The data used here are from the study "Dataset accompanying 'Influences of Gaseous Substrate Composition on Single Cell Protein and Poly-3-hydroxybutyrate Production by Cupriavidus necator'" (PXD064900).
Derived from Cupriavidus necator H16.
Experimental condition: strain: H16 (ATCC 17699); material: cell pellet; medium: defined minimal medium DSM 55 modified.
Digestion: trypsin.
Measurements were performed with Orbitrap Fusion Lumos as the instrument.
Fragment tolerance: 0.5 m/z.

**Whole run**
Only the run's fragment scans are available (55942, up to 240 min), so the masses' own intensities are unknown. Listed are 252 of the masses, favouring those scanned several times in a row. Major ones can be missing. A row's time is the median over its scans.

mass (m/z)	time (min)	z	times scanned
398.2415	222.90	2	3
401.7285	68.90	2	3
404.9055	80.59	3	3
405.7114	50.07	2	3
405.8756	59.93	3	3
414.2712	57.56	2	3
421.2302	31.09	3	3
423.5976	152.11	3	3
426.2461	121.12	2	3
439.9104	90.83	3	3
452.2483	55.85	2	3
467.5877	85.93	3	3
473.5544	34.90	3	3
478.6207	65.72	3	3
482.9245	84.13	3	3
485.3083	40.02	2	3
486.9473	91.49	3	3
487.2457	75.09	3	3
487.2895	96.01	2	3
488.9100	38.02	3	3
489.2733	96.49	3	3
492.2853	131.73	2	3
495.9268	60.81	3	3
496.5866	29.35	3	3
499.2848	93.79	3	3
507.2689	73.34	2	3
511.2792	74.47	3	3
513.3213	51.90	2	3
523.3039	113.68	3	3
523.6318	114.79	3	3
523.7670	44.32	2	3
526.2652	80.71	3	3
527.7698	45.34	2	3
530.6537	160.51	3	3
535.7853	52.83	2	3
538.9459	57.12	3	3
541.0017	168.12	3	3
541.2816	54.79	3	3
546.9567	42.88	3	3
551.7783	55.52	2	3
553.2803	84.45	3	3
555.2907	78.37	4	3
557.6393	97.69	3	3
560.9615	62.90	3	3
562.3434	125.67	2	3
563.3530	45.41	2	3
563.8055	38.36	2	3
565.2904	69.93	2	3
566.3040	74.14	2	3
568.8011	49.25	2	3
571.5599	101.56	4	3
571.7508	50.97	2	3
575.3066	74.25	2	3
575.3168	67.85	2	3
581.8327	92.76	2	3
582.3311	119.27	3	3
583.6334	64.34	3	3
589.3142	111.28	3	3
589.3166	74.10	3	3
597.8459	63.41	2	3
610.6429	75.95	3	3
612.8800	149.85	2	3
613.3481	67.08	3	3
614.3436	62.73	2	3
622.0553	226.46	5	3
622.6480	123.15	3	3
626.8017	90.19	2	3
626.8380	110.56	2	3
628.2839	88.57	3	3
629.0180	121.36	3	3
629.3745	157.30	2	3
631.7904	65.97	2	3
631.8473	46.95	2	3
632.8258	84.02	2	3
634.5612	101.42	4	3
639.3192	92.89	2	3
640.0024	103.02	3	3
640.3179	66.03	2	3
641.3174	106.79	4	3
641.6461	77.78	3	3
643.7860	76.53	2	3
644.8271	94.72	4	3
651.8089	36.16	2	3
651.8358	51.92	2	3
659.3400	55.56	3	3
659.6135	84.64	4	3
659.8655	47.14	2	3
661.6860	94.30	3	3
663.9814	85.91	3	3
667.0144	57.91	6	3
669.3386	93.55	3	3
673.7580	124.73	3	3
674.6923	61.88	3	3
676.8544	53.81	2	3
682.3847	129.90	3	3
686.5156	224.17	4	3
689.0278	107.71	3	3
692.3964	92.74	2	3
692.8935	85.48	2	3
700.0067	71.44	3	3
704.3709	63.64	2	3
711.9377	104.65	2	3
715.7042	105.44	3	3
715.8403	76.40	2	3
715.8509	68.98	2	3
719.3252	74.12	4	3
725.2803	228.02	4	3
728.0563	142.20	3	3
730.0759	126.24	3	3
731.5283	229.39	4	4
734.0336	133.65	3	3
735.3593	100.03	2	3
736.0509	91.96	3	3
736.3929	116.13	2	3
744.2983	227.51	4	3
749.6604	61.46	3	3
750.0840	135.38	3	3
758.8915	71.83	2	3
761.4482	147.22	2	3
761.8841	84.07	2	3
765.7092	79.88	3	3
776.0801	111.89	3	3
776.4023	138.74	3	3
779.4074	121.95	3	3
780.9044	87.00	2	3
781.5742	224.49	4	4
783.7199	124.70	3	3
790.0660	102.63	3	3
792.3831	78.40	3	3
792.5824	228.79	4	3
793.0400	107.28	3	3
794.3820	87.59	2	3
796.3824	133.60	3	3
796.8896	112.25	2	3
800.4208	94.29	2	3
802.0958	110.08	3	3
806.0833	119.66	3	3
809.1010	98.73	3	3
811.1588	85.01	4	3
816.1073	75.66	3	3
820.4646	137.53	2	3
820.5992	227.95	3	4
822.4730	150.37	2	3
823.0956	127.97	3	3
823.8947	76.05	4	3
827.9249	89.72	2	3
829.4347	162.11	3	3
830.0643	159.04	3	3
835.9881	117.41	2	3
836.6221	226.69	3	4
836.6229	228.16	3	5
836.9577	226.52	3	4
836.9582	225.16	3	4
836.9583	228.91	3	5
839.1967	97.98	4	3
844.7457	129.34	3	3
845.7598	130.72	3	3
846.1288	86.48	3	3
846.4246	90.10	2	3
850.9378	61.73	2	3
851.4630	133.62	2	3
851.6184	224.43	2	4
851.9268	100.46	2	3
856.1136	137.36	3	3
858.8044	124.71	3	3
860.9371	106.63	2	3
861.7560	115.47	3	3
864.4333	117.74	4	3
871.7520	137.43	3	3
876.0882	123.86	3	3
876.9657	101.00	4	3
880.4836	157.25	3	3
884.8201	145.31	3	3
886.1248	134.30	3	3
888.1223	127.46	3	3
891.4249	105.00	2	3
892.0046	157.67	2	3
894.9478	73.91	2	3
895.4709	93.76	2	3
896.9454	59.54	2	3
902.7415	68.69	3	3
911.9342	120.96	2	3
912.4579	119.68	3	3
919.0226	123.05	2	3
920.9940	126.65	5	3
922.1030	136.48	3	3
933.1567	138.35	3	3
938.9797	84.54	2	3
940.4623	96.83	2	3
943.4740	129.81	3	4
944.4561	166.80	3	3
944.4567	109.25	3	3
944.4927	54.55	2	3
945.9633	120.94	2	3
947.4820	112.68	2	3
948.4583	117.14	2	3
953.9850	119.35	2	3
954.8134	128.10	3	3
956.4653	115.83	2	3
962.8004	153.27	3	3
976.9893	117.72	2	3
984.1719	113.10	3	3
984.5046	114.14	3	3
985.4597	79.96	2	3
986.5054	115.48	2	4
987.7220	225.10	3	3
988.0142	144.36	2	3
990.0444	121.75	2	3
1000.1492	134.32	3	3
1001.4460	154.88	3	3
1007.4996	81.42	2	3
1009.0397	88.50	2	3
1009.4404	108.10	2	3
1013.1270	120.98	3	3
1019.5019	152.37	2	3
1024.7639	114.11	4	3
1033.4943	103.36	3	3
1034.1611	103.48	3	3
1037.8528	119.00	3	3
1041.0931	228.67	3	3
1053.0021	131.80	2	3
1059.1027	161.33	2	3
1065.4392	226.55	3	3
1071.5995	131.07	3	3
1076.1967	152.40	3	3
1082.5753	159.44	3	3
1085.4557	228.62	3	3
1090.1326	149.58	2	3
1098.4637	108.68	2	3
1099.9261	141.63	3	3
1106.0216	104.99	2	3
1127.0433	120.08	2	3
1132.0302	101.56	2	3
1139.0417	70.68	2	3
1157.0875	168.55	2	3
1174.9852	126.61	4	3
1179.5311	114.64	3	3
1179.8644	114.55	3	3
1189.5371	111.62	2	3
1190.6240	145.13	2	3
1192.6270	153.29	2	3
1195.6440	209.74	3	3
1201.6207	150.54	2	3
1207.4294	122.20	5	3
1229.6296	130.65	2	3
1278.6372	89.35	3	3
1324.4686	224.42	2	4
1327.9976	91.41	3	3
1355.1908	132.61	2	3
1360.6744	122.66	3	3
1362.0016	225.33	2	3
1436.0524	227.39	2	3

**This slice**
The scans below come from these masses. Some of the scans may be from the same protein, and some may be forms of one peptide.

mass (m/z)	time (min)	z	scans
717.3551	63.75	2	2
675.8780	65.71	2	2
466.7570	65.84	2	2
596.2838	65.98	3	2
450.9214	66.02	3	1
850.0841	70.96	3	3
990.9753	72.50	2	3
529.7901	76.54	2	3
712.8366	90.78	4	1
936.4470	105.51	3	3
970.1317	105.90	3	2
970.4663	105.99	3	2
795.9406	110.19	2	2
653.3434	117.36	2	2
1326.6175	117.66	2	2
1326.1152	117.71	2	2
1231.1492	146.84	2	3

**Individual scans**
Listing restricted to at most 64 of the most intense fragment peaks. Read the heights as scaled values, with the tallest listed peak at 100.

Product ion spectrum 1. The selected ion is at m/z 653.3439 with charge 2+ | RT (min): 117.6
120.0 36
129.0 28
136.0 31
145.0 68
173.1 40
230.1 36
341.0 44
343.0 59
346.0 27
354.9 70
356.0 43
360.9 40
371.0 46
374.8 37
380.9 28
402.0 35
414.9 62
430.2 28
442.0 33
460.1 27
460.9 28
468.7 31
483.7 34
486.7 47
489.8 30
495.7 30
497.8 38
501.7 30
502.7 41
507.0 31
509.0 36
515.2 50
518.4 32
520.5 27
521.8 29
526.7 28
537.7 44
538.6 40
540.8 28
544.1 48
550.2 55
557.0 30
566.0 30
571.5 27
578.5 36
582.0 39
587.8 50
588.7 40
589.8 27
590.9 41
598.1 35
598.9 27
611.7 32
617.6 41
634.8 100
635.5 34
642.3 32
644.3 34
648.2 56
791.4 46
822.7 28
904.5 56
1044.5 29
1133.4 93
Proposed peptide: TAGGDLLQFVER [90%]
Peak annotations: 1133.4 y10 | 145.0 a2 | 904.5 y7 | 550.2 y4 | 515.2 b6 | 791.4 y6 | 173.1 b2 | 120.0 immonium F | 230.1 b3 | 402.0 b5 | 644.3 p-H2O++

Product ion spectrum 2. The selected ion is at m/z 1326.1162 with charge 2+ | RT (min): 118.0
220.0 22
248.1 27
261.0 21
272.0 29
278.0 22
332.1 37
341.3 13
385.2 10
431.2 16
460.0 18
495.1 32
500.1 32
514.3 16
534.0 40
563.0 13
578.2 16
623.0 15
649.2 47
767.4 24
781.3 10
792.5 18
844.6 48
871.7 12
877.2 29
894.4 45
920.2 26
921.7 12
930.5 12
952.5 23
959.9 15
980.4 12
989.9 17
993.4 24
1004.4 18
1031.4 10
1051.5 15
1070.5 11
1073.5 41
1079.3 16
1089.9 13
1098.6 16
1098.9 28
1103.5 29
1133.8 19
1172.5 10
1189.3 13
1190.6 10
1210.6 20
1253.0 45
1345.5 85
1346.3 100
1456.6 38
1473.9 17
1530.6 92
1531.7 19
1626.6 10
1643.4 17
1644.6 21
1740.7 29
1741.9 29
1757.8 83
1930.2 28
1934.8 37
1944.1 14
Proposed peptide: GAVPYAYTANLGQPDEPDYEDIPR [99%]
Peak annotations: 1530.6 y13 | 1345.5 y11 | 1757.8 y15 | 894.4 b9 | 1073.5 y19-H2O++ | 1456.6 y12-NH3 | 500.1 y4 | 1103.5 b11-H2O | 272.0 y2 | 1740.7 y15-NH3 | 1741.9 y15-NH3 13C | 1531.7 y13 13C | 792.5 y6 | 1004.4 y8 | 980.4 a10 | 1626.6 y14-NH3 | 385.2 y3

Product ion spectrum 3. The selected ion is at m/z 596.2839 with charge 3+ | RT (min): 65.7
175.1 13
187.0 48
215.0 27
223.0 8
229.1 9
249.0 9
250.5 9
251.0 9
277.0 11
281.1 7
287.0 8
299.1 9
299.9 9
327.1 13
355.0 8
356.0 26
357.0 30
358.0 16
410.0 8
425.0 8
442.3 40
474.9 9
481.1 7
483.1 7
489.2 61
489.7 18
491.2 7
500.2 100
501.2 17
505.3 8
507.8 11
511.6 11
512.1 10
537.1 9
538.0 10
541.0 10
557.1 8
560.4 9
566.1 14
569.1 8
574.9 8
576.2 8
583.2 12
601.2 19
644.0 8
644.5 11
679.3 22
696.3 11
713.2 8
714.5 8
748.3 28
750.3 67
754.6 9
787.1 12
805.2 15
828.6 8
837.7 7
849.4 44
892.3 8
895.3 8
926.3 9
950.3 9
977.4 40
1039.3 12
Proposed peptide: LTM(ox)EKGESM(ox)FTPLDR [99%]
Peak annotations: 500.2 y4 | 187.0 a2 | 748.3 y6 | 215.0 b2 | 601.2 y5 | 501.2 y4 13C | 175.1 y1 | 1039.3 b9 | 583.2 y5-H2O | 787.1 y13++ | 644.5 b11++ | 250.5 y4++ | 895.3 y7 | 713.2 y12++ | 892.3 b8 | 491.2 b4 | 837.7 y14++

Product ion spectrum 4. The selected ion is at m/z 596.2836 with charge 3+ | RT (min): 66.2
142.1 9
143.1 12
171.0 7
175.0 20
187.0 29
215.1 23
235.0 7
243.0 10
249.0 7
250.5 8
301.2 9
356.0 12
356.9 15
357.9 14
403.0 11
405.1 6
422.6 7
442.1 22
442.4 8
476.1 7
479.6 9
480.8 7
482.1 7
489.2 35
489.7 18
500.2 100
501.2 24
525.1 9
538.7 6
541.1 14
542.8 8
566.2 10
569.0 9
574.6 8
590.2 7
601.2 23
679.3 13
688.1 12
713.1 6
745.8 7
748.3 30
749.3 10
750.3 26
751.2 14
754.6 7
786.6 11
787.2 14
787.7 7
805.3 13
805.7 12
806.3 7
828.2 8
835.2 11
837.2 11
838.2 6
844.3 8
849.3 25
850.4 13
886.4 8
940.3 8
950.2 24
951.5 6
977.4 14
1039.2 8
The same precursor as scan 3. Shared peaks include that scan's b2, y1, y4, y4++, y5, y6, y12++ and y14++.
Proposed peptide: LTM(ox)EKGESM(ox)FTPLDR [99%]
Peak annotations: 500.2 y4 | 748.3 y6 | 187.0 a2 | 501.2 y4 13C | 601.2 y5 | 215.1 b2 | 175.0 y1 | 805.3 b7 | 403.0 b7++ or y3 | 837.2 y14++ | 525.1 y13+++ | 301.2 y5++ or b5-H2O++ | 250.5 y4++ | 590.2 p-H2O+++ | 482.1 y4-H2O | 713.1 y12++

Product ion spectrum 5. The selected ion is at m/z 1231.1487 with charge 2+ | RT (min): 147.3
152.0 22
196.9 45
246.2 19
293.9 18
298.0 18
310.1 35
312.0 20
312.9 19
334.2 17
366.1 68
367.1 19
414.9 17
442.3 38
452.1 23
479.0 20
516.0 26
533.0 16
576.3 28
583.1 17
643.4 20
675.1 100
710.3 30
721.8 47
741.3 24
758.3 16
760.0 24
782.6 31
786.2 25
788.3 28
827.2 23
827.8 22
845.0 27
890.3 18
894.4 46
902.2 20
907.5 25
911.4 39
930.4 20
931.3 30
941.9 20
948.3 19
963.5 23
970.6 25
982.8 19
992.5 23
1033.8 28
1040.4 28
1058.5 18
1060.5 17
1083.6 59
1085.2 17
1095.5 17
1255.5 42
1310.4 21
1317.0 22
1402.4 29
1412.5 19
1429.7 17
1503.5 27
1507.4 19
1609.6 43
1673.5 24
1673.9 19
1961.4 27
Proposed peptide: SDYLPVIGITM(ox)GDATGIGPEVIVK [99%]
Peak annotations: 675.1 b6 | 366.1 b3 | 1083.6 y11 | 894.4 y18++ or y9-NH3 | 1255.5 y13 | 911.4 y9 | 1402.4 y14 | 576.3 b5 | 788.3 b7 | 1503.5 y15 | 845.0 b8 | 1673.5 y17 | 741.3 y7 | 827.2 b8-H2O | 479.0 b4 | 930.4 a9 | 367.1 b3 13C | 246.2 y2

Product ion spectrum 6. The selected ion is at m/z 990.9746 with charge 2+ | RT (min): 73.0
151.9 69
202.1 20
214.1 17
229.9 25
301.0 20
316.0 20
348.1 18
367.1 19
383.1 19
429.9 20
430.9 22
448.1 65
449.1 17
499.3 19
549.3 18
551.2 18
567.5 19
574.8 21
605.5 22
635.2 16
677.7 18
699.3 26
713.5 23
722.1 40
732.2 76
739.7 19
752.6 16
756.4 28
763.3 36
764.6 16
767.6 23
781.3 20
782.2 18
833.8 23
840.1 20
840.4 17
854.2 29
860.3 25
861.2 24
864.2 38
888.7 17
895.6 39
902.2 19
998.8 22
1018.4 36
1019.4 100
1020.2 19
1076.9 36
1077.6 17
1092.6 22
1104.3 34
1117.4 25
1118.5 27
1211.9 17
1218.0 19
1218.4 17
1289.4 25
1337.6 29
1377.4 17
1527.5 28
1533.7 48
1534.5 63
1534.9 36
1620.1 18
Proposed peptide: AM(ox)QTPFATVGTQPSAGSTGR [90%]
Peak annotations: 732.2 y8 | 448.1 b4 | 1533.7 y16 | 864.2 b8 | 1018.4 y11 | 763.3 b7 | 1117.4 y12 | 860.3 y9 | 1289.4 y14 | 316.0 y3-NH3 | 449.1 b4 13C | 1218.4 y13 | 214.1 y2-H2O | 635.2 y7

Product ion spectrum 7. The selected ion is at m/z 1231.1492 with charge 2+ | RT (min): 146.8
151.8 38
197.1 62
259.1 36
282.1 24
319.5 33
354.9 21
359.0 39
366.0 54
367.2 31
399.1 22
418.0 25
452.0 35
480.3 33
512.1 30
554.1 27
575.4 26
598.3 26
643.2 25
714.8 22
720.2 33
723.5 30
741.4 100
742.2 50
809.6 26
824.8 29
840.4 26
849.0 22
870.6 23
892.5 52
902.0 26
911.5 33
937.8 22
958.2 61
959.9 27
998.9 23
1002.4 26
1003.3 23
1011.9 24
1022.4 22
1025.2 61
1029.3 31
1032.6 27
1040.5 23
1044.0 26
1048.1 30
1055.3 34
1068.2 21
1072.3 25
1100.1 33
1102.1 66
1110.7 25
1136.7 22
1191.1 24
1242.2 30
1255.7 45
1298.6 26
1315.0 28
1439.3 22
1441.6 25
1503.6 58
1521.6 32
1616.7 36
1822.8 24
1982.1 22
Same precursor as scan 5. Recurring here: scan 5's b3, y7, y9, y13 and y15.
Proposed peptide: SDYLPVIGITM(ox)GDATGIGPEVIVK [90%]
Peak annotations: 741.4 y7 | 958.2 b9 | 1503.6 y15 | 366.0 b3 | 742.2 y7 13C | 1255.7 y13 | 359.0 y3 | 1616.7 y16 | 911.5 y9

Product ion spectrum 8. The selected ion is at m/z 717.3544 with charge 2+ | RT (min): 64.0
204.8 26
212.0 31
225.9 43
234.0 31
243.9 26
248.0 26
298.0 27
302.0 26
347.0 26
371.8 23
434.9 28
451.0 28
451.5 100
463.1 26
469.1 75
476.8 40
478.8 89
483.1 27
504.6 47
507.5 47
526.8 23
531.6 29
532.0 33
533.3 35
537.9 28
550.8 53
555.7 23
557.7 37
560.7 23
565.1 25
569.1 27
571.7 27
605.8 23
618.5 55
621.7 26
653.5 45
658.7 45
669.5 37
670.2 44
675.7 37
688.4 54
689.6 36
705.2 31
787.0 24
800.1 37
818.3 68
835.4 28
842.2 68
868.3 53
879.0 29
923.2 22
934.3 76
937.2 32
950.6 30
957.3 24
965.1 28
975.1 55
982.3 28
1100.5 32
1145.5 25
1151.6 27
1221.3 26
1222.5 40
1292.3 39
Proposed peptide: PNEQFLATQETR [65%]
Peak annotations: 469.1 b4 | 818.3 y7 | 1222.5 y10 | 800.1 b7 | 533.3 y4 | 212.0 b2 | 705.2 y6 | 451.0 b4-H2O | 483.1 y8++

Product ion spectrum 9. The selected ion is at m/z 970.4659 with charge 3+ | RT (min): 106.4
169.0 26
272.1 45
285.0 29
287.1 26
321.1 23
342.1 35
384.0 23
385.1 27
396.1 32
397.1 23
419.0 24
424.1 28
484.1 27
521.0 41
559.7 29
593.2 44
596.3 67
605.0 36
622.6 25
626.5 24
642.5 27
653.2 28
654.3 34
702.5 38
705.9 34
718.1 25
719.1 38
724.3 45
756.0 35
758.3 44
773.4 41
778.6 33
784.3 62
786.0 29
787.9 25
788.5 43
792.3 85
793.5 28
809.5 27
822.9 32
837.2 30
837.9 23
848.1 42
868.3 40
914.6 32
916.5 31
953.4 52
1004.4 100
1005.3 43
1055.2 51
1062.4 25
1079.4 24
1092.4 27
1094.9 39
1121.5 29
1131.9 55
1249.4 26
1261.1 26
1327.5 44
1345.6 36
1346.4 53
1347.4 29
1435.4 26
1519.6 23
Proposed peptide: QKGAVPYAYTANLGQPDEPDYEDIPR at M+2 [85%]
Peak annotations: 1004.4 y8 | 792.3 y6 | 272.1 y2 | 1005.3 y8 13C | 1345.6 y11 | 484.1 b5 | 385.1 y3 or b4 | 1062.4 b10-NH3 | 718.1 b14++ | 1079.4 b10

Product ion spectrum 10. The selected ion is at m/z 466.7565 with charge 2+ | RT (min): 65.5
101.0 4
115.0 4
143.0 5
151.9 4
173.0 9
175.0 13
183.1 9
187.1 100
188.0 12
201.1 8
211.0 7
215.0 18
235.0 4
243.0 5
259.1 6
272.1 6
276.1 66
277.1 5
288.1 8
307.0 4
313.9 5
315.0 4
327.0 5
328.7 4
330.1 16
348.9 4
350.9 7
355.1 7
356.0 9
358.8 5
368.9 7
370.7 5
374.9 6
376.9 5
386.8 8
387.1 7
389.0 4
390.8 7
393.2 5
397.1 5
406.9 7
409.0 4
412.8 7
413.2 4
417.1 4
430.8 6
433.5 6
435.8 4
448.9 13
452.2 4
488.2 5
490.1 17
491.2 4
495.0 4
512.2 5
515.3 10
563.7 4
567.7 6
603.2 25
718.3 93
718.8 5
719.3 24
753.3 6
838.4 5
Proposed peptide: TLDIVDTR [99%]
Peak annotations: 187.1 a2 | 718.3 y6 | 276.1 y2 | 603.2 y5 | 215.0 b2 | 490.1 y4 | 330.1 b3 | 175.0 y1 | 259.1 y2-NH3 | 491.2 y4 13C

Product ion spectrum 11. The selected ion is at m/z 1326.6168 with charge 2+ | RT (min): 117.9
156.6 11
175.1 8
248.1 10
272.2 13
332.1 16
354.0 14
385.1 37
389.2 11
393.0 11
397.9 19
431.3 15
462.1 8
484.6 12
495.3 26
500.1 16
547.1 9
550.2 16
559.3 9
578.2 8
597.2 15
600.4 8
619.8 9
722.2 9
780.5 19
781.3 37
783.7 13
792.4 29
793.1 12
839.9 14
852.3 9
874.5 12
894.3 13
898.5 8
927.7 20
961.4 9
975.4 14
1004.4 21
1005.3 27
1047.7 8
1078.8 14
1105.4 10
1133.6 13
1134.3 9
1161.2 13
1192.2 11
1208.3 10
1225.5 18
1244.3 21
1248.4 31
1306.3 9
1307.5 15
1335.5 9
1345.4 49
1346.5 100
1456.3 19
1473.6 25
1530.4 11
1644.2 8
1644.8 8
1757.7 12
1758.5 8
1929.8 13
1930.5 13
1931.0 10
Proposed peptide: GAVPYAYTANLGQPDEPDYEDIPR at M+1 [98%]
Peak annotations: 1345.4 y11 | 385.1 y3 | 1248.4 y10 | 792.4 y6 | 1473.6 y12 | 1004.4 y8 | 500.1 y4 | 272.2 y2 | 1133.6 y9 | 1929.8 y17 | 894.3 b9 | 1757.7 y15 | 722.2 b7 | 559.3 b6 | 1758.5 y15 13C | 175.1 y1

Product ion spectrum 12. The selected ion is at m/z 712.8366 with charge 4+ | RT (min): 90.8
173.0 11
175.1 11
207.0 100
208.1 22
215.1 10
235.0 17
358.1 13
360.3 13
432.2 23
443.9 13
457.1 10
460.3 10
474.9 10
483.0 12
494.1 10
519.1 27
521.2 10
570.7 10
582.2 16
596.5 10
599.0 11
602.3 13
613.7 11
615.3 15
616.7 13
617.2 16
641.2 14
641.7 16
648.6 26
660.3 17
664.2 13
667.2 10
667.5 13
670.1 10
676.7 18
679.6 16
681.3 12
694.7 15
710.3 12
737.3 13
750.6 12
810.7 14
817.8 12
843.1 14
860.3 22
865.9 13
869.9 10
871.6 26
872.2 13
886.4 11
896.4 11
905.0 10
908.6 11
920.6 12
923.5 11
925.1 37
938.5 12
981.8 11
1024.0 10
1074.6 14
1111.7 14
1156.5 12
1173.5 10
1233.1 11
Proposed peptide: AYSTDSNM(ox)LGATHEAKDLEHLDSGIR at M+1 [99%]
Peak annotations: 207.0 a2 | 925.1 y17++ | 432.2 y4 | 660.3 y6 | 235.0 b2 | 617.2 y17+++ | 810.7 y14++ | 886.4 b8 | 981.8 y18++ | 175.1 y1 | 905.0 b17++

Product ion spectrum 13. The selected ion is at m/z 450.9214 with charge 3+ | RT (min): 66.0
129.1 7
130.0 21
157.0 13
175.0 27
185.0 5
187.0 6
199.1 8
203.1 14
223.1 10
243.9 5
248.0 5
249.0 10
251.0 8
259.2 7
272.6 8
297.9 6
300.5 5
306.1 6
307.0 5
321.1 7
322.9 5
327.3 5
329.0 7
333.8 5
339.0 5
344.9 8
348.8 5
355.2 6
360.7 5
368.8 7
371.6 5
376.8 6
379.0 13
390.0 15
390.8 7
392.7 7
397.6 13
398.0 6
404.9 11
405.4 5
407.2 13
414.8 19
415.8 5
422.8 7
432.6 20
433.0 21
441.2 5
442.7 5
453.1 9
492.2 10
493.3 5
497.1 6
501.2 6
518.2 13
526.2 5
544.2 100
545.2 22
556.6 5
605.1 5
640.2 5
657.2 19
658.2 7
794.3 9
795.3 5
Proposed peptide: TTILQHIPSGQR [99%]
Peak annotations: 544.2 y5 | 175.0 y1 | 545.2 y5 13C | 657.2 y6 | 203.1 b2 | 397.6 y7++ | 518.2 y9++ | 157.0 y1-H2O | 794.3 y7 | 658.2 y6 13C | 185.0 b2-H2O | 526.2 y5-H2O | 795.3 y7 13C

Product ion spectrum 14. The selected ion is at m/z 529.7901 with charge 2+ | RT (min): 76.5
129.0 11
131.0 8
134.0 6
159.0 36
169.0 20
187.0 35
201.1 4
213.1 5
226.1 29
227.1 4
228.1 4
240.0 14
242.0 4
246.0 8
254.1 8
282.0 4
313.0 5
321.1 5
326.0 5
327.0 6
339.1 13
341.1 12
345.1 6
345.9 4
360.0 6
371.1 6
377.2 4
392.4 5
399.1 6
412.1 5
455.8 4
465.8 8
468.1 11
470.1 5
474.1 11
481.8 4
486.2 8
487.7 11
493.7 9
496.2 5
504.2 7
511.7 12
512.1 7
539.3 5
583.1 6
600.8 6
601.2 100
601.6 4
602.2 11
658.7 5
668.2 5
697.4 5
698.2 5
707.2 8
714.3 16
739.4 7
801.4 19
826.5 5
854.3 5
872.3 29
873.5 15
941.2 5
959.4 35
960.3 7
Proposed peptide: VSASLPKLED [99%]
Peak annotations: 601.2 y5 | 159.0 a2 | 187.0 b2 | 959.4 y9 | 872.3 y8 | 169.0 b2-H2O | 801.4 y7 | 714.3 y6 | 873.5 y8 13C | 240.0 b3-H2O | 486.2 y4-H2O | 246.0 y2-NH3 | 960.3 y9 13C | 504.2 y4 | 583.1 y5-H2O | 345.1 b4 | 134.0 y1 | 327.0 b4-H2O | 697.4 y6-NH3 | 854.3 y8-H2O

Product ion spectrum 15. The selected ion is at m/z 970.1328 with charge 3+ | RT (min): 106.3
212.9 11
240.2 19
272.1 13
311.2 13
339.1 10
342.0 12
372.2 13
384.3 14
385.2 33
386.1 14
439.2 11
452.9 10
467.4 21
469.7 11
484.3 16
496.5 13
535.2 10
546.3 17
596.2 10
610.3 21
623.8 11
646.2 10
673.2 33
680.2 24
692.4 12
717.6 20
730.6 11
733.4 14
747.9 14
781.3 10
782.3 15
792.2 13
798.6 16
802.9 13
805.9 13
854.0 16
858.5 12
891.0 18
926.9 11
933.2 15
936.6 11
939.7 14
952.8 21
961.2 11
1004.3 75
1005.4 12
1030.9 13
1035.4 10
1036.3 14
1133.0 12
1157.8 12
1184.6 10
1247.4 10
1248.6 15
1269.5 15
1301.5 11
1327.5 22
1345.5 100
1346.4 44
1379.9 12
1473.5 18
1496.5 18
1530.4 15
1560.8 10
Proposed peptide: QKGAVPYAYTANLGQPDEPDYEDIPR at M+1 [90%]
Peak annotations: 1345.5 y11 | 1004.3 y8 | 1346.4 y11 13C | 385.2 y3 or b4 | 673.2 y11++ | 1327.5 y11-H2O | 952.8 b18++ | 1473.5 y12 | 484.3 b5 | 1248.6 y10 | 1530.4 y13 | 782.3 b15++ | 272.1 y2 | 792.2 y6 | 1005.4 y8 13C

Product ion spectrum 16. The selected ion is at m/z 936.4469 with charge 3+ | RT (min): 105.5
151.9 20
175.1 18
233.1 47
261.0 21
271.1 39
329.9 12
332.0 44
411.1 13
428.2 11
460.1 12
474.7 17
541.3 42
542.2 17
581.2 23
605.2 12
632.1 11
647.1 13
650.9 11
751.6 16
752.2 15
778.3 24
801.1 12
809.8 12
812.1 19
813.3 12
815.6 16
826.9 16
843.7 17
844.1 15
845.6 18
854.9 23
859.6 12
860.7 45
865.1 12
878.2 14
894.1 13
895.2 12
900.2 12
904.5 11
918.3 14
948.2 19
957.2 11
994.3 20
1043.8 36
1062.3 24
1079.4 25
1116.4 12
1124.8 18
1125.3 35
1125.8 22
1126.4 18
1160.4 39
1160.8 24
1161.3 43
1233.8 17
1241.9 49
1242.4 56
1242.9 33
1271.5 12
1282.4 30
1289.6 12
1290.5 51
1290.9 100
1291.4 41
Proposed peptide: GAVPYAYTANLGQPDEPDYEDIPRR [99%]
Peak annotations: 1290.9 y22++ | 1242.4 y21++ | 860.7 y22+++ | 541.3 y4 | 271.1 y4++ | 1160.4 y9 or y20++ | 1043.8 y18++ | 1125.3 y19++ | 175.1 y1 | 542.2 y4 13C | 474.7 y7++ | 815.6 y13++ or b16-H2O++ | 751.6 y12++ | 844.1 y14++ | 1289.6 y10 | 1271.5 y10-H2O | 428.2 y3

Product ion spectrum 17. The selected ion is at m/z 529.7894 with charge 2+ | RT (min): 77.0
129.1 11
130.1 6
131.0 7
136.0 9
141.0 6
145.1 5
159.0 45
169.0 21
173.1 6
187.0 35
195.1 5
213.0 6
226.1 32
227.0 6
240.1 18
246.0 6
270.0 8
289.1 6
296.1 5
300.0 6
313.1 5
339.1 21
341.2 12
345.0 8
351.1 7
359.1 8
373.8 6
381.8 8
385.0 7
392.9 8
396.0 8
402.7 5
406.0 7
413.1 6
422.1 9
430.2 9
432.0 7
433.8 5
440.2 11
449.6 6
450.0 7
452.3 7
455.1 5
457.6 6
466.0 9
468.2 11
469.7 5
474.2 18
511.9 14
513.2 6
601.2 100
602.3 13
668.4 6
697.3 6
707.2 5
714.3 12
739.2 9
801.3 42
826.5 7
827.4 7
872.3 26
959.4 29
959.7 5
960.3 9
The same precursor as scan 14. Recurring here: scan 14's b2, b4, y5, y6, y7, y8 and y9.
Proposed peptide: VSASLPKLED [99%]
Peak annotations: 601.2 y5 | 159.0 a2 | 801.3 y7 | 187.0 b2 | 959.4 y9 | 872.3 y8 | 169.0 b2-H2O | 240.1 b3-H2O | 602.3 y5 13C | 714.3 y6 | 440.2 b5-H2O | 430.2 a5 | 345.0 b4 | 246.0 y2-NH3 | 697.3 y6-NH3

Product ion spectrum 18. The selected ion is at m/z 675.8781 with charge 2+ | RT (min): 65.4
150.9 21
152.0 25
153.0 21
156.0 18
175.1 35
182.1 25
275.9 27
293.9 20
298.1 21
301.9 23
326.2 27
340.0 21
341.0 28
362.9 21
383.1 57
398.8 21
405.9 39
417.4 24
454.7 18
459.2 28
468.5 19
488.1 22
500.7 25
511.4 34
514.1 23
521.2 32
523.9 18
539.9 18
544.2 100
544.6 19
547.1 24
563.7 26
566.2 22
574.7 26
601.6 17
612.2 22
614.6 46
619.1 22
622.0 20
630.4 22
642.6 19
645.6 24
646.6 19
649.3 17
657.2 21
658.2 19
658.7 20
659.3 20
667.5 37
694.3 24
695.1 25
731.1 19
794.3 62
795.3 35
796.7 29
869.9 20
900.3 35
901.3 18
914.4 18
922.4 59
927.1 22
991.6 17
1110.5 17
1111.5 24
The same neutral mass as scan 13, in a different charge state. The peaks in common include that scan's y5, y6 and y7.
Proposed peptide: TTILQHIPSGQR [98%]
Peak annotations: 544.2 y5 | 794.3 y7 | 922.4 y8 | 175.1 y1 or a2 | 795.3 y7 13C | 694.3 b6 | 298.1 b3-H2O | 657.2 y6 | 991.6 b9

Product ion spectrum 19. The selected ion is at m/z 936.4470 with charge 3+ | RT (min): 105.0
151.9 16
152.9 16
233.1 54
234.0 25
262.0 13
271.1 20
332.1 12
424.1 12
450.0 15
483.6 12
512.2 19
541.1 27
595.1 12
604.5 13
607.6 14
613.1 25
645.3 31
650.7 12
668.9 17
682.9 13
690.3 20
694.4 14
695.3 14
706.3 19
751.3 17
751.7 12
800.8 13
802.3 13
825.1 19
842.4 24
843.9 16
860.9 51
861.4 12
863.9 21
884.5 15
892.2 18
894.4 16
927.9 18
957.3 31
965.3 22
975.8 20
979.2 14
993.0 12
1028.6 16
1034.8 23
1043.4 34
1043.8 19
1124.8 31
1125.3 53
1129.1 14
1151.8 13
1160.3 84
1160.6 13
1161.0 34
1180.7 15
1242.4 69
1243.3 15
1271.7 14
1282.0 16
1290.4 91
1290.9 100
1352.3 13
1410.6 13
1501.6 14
The same precursor as scan 16. Recurring here: that scan's y12++, y14++, y18++, y19++, y21++, y22++ and y22+++.
Proposed peptide: GAVPYAYTANLGQPDEPDYEDIPRR [90%]
Peak annotations: 1290.9 y22++ | 1160.3 y9 | 1242.4 y21++ | 1125.3 y19++ | 860.9 y22+++ | 1161.0 y20++ | 1043.4 y18++ | 957.3 y16++ | 645.3 y10++ or b13-H2O++ | 541.1 y4 or b6-H2O | 863.9 b17-H2O++ | 751.3 y12++ | 843.9 y14++ | 894.4 b9 | 1501.6 y12 | 993.0 y17++

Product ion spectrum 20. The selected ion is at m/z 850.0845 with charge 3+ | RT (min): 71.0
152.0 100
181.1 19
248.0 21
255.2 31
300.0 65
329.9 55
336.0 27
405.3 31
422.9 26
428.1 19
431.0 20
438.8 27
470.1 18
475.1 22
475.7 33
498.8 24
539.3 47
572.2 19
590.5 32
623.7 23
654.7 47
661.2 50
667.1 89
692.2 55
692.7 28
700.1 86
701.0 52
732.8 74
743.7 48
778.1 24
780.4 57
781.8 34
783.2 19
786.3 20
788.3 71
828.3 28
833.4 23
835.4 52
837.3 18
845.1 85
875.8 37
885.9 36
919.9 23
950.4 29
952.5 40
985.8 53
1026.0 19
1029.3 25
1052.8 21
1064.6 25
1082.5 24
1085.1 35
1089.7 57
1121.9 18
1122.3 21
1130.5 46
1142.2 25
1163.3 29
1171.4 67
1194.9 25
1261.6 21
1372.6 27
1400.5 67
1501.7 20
Proposed peptide: TSTDSSQATSDRYVVIGNPVAHSR [90%]
Peak annotations: 1400.5 b13 | 780.4 y7 | 985.8 y18++ | 835.4 y15++ | 1130.5 y21++ | 885.9 y16++ | 405.3 b4 | 950.4 y9 | 1029.3 y19++ | 778.1 b8 | 837.3 y8 | 470.1 y4

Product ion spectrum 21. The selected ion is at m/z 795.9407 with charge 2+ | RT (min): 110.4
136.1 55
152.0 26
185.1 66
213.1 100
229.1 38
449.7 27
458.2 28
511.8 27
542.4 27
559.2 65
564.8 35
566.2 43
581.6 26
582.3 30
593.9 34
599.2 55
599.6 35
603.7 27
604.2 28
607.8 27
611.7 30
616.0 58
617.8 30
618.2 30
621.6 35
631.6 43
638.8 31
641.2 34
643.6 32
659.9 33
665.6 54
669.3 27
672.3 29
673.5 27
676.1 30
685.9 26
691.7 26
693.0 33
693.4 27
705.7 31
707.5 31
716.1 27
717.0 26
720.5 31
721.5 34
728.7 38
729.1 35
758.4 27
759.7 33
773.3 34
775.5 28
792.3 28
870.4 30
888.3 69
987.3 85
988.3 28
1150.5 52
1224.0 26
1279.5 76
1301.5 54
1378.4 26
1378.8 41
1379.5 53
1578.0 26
Proposed peptide: VIVEYVDTLTPVSR [99%]
Peak annotations: 213.1 b2 | 987.3 y9 | 1279.5 y11 | 888.3 y8 | 185.1 a2 | 559.2 y5 | 136.1 immonium Y | 1150.5 y10 | 773.3 y7 | 672.3 y6 | 458.2 y4 | 988.3 y9 13C | 604.2 b5 | 1378.4 y12

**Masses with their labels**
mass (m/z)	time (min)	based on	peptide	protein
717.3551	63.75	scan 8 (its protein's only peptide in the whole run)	PNEQFLATQETR (uncertain)	Uncharacterized protein (A0AAE5ZMD8), if the peptide is right (rests on one peptide)
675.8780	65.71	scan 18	TTILQHIPSGQR	argG
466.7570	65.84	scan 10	TLDIVDTR	argG
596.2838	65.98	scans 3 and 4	LTM(ox)EKGESM(ox)FTPLDR	argG
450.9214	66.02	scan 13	TTILQHIPSGQR	argG
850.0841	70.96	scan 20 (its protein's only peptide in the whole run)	TSTDSSQATSDRYVVIGNPVAHSR	aroE (rests on one peptide)
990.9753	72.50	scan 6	AM(ox)QTPFATVGTQPSAGSTGR	hslJ
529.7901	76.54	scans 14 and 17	VSASLPKLED	argG
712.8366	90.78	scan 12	AYSTDSNM(ox)LGATHEAKDLEHLDSGIR at M+1	argG
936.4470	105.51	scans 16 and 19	GAVPYAYTANLGQPDEPDYEDIPRR	argG
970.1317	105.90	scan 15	QKGAVPYAYTANLGQPDEPDYEDIPR at M+1	argG
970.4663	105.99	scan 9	QKGAVPYAYTANLGQPDEPDYEDIPR at M+2	argG
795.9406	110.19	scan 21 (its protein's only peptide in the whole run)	VIVEYVDTLTPVSR	Glutathione S-transferase (Q0K721) (rests on one peptide)
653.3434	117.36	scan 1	TAGGDLLQFVER	hslJ
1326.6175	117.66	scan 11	GAVPYAYTANLGQPDEPDYEDIPR at M+1	argG
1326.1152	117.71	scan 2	GAVPYAYTANLGQPDEPDYEDIPR	argG
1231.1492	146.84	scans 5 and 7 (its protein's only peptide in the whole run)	SDYLPVIGITM(ox)GDATGIGPEVIVK	pdxA2 (rests on one peptide)

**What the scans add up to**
- Scans 1 and 6: 2 peptides of DUF4377 domain-containing protein (hslJ, Q0K7R5). These scans cover residues 140-159 and 165-176 of its 274 residues.
- Scans 2, 3, 4, 9, 10, 11, 12, 13, 14, 15, 16, 17, 18 and 19: 8 peptides of Argininosuccinate synthase (argG, Q0JY61). These scans cover residues 2-13, 33-59, 190-215, 387-401, 409-416 and 432-441 of its 441 residues.